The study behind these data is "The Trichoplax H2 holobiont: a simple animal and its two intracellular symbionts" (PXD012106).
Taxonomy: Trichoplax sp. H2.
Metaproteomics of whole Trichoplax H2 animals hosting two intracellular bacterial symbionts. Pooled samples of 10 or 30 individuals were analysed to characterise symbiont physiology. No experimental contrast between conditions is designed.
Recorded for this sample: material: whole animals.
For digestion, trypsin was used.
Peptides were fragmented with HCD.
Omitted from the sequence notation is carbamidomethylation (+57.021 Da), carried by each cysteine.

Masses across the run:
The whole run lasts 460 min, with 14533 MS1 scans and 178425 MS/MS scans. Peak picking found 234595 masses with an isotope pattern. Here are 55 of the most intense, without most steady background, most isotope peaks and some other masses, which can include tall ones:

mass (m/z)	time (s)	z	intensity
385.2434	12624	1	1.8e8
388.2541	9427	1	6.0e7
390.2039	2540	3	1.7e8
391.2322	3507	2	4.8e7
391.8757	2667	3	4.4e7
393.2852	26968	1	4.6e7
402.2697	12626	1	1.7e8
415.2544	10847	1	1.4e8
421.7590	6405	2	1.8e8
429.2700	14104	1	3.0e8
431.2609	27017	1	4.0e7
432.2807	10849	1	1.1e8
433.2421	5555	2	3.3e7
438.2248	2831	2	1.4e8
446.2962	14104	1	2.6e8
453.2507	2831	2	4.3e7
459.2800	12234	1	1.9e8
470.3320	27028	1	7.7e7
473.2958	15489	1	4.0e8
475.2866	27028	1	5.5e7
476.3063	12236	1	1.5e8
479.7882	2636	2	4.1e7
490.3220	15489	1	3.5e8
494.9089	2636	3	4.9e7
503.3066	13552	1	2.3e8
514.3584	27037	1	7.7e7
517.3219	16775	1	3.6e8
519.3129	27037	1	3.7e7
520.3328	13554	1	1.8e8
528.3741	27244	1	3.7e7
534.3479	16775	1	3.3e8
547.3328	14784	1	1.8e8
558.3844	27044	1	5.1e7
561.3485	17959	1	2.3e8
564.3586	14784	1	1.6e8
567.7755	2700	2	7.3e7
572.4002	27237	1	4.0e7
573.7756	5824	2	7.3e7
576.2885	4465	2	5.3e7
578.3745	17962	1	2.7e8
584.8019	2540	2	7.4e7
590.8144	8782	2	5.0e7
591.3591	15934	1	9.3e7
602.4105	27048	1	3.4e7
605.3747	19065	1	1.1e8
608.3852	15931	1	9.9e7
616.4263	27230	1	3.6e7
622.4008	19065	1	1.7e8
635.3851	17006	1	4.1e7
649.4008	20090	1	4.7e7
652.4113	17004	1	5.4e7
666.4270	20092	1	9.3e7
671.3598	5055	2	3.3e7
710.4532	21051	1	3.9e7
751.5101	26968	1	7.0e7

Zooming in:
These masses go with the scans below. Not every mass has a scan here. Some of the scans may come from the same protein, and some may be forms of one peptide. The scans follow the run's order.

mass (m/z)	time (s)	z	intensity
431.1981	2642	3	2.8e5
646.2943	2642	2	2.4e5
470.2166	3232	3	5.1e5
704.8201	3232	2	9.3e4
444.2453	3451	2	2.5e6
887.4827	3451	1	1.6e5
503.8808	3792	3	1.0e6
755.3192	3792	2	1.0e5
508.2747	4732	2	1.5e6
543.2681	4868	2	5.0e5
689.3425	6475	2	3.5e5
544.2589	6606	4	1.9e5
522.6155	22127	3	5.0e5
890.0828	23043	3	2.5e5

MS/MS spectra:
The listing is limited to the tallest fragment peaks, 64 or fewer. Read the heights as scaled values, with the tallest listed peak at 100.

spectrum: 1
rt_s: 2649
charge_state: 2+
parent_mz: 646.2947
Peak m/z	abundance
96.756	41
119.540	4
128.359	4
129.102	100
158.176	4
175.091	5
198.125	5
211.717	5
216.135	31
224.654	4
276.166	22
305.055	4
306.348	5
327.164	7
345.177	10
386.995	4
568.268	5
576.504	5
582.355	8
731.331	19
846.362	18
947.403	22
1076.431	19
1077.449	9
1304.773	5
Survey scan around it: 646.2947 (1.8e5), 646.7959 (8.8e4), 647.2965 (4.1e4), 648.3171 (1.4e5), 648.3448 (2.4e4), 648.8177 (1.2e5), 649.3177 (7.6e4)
Putative peptide: SKETDYYETR
Certainty: 99%
From: Methyltransferase type 11 domain-containing protein (TRIADDRAFT_57054, B3S0H9, Trichoplax adhaerens)
Peak assignments:
ion	m/z
b2	216.135
y2	276.166
y7	947.403
y5	731.331
y6	846.362
b3	345.177
b3-H2O	327.164
b2-H2O	198.125
y4	568.268

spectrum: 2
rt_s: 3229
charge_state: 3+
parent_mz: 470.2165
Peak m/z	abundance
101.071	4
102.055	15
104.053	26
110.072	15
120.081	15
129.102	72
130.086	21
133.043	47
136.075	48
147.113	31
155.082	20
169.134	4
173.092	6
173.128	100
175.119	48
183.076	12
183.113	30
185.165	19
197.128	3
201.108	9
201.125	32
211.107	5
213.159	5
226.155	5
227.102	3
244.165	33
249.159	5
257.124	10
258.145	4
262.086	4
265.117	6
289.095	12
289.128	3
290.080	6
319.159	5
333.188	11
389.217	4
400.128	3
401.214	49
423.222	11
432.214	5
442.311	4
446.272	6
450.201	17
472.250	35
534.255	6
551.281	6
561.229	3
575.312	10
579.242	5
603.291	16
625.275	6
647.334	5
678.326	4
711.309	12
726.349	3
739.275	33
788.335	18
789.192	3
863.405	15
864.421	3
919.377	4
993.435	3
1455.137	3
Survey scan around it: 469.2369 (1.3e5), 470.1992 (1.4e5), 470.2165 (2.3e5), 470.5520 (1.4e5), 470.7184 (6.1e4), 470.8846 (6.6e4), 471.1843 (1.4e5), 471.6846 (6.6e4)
Putative peptide: EAGCKPYMAPER
Certainty: 90%
From: mitogen-activated protein kinase kinase (TRIADDRAFT_21026, B3RMU0, Trichoplax adhaerens)
Peak assignments:
ion	m/z
y3	401.214
y1	175.119
immonium Y	136.075
immonium C(cam)	133.043
y4	472.250
immonium M	104.053
b7-H2O	788.335
y5	603.291
a1	102.055
y7	863.405
int(AGC)	289.095
b2-H2O	183.076
y3²⁺	201.108
a2	173.092
b6-H2O	625.275
b8-H2O	919.377
int(KPY)	389.217
b4-H2O	400.128

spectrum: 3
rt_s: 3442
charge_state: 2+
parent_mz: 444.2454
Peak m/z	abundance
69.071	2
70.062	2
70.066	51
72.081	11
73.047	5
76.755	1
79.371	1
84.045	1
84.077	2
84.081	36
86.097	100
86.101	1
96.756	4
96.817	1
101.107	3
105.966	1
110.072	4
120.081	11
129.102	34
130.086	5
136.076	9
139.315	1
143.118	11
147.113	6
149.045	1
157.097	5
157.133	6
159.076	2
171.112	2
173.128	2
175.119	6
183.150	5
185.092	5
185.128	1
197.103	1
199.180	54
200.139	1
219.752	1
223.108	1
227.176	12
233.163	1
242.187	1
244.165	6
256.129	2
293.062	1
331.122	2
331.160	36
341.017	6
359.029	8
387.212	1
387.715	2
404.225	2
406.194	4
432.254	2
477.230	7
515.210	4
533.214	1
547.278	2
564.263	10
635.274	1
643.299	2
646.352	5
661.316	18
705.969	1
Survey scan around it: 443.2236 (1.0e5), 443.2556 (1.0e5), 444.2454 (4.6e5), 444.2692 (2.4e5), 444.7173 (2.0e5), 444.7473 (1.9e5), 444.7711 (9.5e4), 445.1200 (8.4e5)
Putative peptide: LIPSAGSDK
Certainty: 99%
From: RanBD1 domain-containing protein (TRIADDRAFT_6846, B3RJL7, Trichoplax adhaerens)
Peak assignments:
ion	m/z
immonium L/I	86.097
a2	199.180
immonium P	70.066
y7²⁺	331.160
immonium K-NH3	84.081
y1-H2O	129.102
y7	661.316
b2	227.176
y6	564.263
y5	477.230
y1	147.113
y1-NH3	130.086
int(PS-CO)	157.097
int(PS)	185.092
int(PSAGSD)	515.210
y4	406.194
immonium K	101.107
int(AGSD)	331.122
int(SA)	159.076
int(PSA)	256.129
y7-H2O	643.299

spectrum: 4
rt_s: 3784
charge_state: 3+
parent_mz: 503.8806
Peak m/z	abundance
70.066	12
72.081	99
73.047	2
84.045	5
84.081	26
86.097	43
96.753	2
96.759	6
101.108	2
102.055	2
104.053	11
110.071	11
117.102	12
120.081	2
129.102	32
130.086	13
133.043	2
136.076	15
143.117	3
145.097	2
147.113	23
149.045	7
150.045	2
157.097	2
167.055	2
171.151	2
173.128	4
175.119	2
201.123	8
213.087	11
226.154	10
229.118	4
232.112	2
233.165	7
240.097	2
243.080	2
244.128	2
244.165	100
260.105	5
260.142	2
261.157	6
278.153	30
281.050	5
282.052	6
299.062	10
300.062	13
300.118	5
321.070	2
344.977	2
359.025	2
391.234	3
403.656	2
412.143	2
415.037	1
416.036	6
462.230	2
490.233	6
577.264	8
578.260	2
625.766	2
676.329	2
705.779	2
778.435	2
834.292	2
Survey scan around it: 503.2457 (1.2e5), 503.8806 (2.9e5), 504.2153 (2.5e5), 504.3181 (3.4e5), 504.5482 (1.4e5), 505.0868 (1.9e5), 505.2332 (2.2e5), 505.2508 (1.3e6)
Putative peptide: VCCNHYVSPDMK
Certainty: 99%
From: RanBD1 domain-containing protein (TRIADDRAFT_6846, B3RJL7, Trichoplax adhaerens)
Peak assignments:
ion	m/z
immonium V	72.081
y1-H2O	129.102
y2	278.153
immonium K-NH3	84.081
y1	147.113
immonium Y	136.076
y1-NH3	130.086
immonium P	70.066
immonium M	104.053
immonium H	110.071
y5	577.264
y4	490.233
int(SPD)	300.118
b2	260.105
immonium C(cam)	133.043
y11²⁺	705.779
immonium K	101.108
y6	676.329
y2-H2O	260.142
b6	834.292
a2	232.112
y10²⁺	625.766

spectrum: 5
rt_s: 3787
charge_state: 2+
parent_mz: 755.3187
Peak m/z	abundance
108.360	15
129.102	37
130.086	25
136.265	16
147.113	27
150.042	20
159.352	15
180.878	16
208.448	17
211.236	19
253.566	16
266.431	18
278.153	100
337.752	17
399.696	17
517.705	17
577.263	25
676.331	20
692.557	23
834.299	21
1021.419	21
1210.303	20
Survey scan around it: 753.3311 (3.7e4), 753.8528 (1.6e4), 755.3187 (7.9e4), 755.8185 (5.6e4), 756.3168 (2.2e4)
Same neutral mass as scan 4, in a different charge state and at about the same time. Recurring here: scan 4's b6, y1, y2, y5 and y6.
Putative peptide: VCCNHYVSPDMK
Certainty: 90%
From: RanBD1 domain-containing protein (TRIADDRAFT_6846, B3RJL7, Trichoplax adhaerens)
Peak assignments:
ion	m/z
y2	278.153
y1-H2O	129.102
y1	147.113
y1-NH3	130.086
y5	577.263
b6	834.299
y6	676.331

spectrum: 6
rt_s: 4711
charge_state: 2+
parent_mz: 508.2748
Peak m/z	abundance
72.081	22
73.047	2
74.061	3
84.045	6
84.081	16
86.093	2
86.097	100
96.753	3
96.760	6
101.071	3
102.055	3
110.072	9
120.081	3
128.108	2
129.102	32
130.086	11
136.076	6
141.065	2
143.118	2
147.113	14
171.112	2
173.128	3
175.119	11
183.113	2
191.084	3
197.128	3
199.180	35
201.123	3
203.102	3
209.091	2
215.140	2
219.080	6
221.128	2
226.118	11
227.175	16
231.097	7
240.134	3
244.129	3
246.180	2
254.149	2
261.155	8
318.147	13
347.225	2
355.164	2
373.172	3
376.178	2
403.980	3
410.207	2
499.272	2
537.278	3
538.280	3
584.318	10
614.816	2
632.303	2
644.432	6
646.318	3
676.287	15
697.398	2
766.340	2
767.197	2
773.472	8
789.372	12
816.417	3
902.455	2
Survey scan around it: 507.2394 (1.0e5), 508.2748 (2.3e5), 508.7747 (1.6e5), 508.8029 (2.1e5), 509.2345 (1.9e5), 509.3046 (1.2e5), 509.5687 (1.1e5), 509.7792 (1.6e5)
Putative peptide: ILIGNEDNK
Certainty: 99%
From: RanBD1 domain-containing protein (TRIADDRAFT_6846, B3RJL7, Trichoplax adhaerens)
Peak assignments:
ion	m/z
immonium L/I	86.097
a2	199.180
y1-H2O	129.102
b2	227.175
immonium K-NH3	84.081
y6	676.287
y1	147.113
y7	789.372
y1-NH3	130.086
y2	261.155
immonium E-H2O	84.045
y2-NH3	244.129
immonium E	102.055
int(IG)	171.112
int(IG-CO)	143.118
y8	902.455
parent-H2O²⁺	499.272
y3	376.178

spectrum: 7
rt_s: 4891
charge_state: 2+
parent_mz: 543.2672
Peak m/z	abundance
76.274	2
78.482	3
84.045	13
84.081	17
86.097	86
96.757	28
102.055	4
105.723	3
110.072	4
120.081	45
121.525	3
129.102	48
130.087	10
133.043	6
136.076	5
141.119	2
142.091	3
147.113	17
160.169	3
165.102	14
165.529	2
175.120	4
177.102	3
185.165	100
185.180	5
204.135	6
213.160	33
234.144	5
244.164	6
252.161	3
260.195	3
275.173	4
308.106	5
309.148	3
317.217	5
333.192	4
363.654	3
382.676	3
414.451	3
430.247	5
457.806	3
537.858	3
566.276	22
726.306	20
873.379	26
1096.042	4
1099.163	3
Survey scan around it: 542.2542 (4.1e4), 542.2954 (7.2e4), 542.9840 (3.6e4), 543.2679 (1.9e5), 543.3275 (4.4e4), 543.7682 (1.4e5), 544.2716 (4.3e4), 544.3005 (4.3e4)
Putative peptide: LVFCSSSASK
Certainty: 98%
From: Methyltransferase type 11 domain-containing protein (TRIADDRAFT_57054, B3S0H9, Trichoplax adhaerens)
Peak assignments:
ion	m/z
a2	185.165
immonium L/I	86.097
y1-H2O	129.102
immonium F	120.081
b2	213.160
y8	873.379
y6	566.276
y7	726.306
y1	147.113
immonium K-NH3	84.081
y1-NH3	130.087
immonium C(cam)	133.043
int(FC)	308.106
y2	234.144
y7²⁺	363.654

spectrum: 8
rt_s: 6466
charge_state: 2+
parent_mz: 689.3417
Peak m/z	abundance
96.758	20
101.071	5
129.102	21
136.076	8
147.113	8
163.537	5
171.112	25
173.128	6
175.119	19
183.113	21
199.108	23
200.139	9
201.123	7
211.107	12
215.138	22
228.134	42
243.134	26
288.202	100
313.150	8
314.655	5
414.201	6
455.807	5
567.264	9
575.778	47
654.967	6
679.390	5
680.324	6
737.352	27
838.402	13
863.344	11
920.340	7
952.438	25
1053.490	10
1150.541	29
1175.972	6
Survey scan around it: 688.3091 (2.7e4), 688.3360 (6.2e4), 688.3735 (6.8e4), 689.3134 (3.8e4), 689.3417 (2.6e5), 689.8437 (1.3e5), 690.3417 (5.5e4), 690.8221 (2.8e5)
Putative peptide: INPTNTGGGYDIR
Certainty: 99%
From: mitogen-activated protein kinase kinase (TRIADDRAFT_21026, B3RMU0, Trichoplax adhaerens)
Peak assignments:
ion	m/z
y2	288.202
y11²⁺	575.778
b2	228.134
y11	1150.541
y7	737.352
int(PT-CO)	171.112
y9	952.438
int(PT)	199.108
y1	175.119
y8	838.402
b2-NH3	211.107
y10	1053.490
a2	200.139
y11-NH3²⁺	567.264
immonium Y	136.076
int(NPT)	313.150
y6	680.324

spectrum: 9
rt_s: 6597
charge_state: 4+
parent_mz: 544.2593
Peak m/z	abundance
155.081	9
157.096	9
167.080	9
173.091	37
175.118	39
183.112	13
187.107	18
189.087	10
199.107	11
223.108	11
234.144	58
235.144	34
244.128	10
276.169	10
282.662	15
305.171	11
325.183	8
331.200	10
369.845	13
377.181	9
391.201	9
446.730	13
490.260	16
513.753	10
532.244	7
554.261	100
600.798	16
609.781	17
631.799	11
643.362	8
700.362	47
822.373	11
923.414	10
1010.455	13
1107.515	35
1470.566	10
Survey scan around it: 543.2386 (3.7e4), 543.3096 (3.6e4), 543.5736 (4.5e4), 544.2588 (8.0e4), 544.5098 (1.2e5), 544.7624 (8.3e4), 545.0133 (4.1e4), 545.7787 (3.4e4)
Putative peptide: FKDVFETAEPSTSEKDESK
Certainty: 90%
From: RanBD1 domain-containing protein (TRIADDRAFT_6846, B3RJL7, Trichoplax adhaerens)
Peak assignments:
ion	m/z
y10²⁺	554.261
y2	234.144
y3-H2O²⁺	173.091
y10	1107.515
y11-H2O²⁺	609.781
b4	490.260
y9	1010.455
y10³⁺	369.845
y7	822.373
int(ST)	189.087
y8	923.414
b2	276.169
int(KD)	244.128
b3	391.201

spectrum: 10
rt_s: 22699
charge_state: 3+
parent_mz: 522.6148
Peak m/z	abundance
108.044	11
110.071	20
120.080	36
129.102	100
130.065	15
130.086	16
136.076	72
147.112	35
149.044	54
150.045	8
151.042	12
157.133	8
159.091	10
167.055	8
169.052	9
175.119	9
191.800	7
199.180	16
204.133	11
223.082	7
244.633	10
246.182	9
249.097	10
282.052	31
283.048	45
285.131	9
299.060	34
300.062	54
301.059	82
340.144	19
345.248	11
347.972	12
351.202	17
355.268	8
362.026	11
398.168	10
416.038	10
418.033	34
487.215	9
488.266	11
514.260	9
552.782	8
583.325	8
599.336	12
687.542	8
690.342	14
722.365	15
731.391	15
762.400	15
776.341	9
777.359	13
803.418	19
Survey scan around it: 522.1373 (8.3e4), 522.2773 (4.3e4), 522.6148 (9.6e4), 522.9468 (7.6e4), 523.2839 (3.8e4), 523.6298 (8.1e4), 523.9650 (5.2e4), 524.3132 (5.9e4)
Putative peptide: KLLDEYLAMHFGK isolated at M+1
Certainty: 90%
From: Methyltransferase type 11 domain-containing protein (TRIADDRAFT_57054, B3S0H9, Trichoplax adhaerens)
Peak assignments:
ion	m/z
y1-H2O	129.102
immonium Y	136.076
immonium F	120.080
y1	147.112
immonium H	110.071
int(AMH)	340.144
y7	803.418
y3	351.202
y1-NH3	130.086
b6	762.400
y6	690.342
b5	599.336
y2	204.133
y4	488.266
y4²⁺	244.633
b3	355.268

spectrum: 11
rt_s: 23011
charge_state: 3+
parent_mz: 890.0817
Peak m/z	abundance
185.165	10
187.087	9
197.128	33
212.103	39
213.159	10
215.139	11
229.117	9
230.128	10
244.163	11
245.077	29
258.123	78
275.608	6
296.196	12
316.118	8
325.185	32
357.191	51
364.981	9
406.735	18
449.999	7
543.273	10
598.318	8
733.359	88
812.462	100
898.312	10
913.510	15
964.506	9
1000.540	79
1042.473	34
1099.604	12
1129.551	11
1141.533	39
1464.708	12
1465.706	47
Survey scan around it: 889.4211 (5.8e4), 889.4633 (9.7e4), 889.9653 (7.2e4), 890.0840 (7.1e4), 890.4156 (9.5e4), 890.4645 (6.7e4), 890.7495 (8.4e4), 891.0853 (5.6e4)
Putative peptide: AWVWTTSCDFADEVSTPENLAIR
Certainty: 90%
From: RanBD1 domain-containing protein (TRIADDRAFT_6846, B3RJL7, Trichoplax adhaerens)
Peak assignments:
ion	m/z
y7	812.462
y9	1000.540
b2	258.123
b3	357.191
int(DE)	245.077
y7²⁺	406.735
y8	913.510
y10	1099.604
b4	543.273
a2	230.128
int(EV)	229.117

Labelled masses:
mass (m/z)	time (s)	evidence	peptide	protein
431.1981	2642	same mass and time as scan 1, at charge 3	SKETDYYETR	Methyltransferase type 11 domain-containing protein (B3S0H9)
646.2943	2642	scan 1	SKETDYYETR	Methyltransferase type 11 domain-containing protein (B3S0H9)
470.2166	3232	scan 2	EAGCKPYMAPER	mitogen-activated protein kinase kinase (B3RMU0)
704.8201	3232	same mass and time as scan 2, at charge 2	EAGCKPYMAPER	mitogen-activated protein kinase kinase (B3RMU0)
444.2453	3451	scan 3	LIPSAGSDK	RanBD1 domain-containing protein (B3RJL7)
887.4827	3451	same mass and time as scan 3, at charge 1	LIPSAGSDK	RanBD1 domain-containing protein (B3RJL7)
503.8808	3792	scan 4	VCCNHYVSPDMK	RanBD1 domain-containing protein (B3RJL7)
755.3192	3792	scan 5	VCCNHYVSPDMK	RanBD1 domain-containing protein (B3RJL7)
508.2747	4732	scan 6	ILIGNEDNK	RanBD1 domain-containing protein (B3RJL7)
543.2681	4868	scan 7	LVFCSSSASK	Methyltransferase type 11 domain-containing protein (B3S0H9)
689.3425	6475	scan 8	INPTNTGGGYDIR	mitogen-activated protein kinase kinase (B3RMU0)
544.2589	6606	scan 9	FKDVFETAEPSTSEKDESK	RanBD1 domain-containing protein (B3RJL7)
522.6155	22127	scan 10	KLLDEYLAMHFGK isolated at M+1	Methyltransferase type 11 domain-containing protein (B3S0H9)
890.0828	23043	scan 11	AWVWTTSCDFADEVSTPENLAIR	RanBD1 domain-containing protein (B3RJL7)

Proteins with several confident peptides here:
- Scans 1, 7 and 10: 3 peptides of Methyltransferase type 11 domain-containing protein (TRIADDRAFT_57054, B3S0H9, Trichoplax adhaerens). These scans cover residues 32-64 of its 298 residues.
- Scans 2 and 8: 2 peptides of mitogen-activated protein kinase kinase (TRIADDRAFT_21026, B3RMU0, Trichoplax adhaerens). These scans cover residues 167-191 of its 268 residues.
- Scans 3, 4, 5, 6, 9 and 11: 5 peptides of RanBD1 domain-containing protein (TRIADDRAFT_6846, B3RJL7, Trichoplax adhaerens). These scans cover residues 54-62, 75-118 and 128-146 of its 164 residues.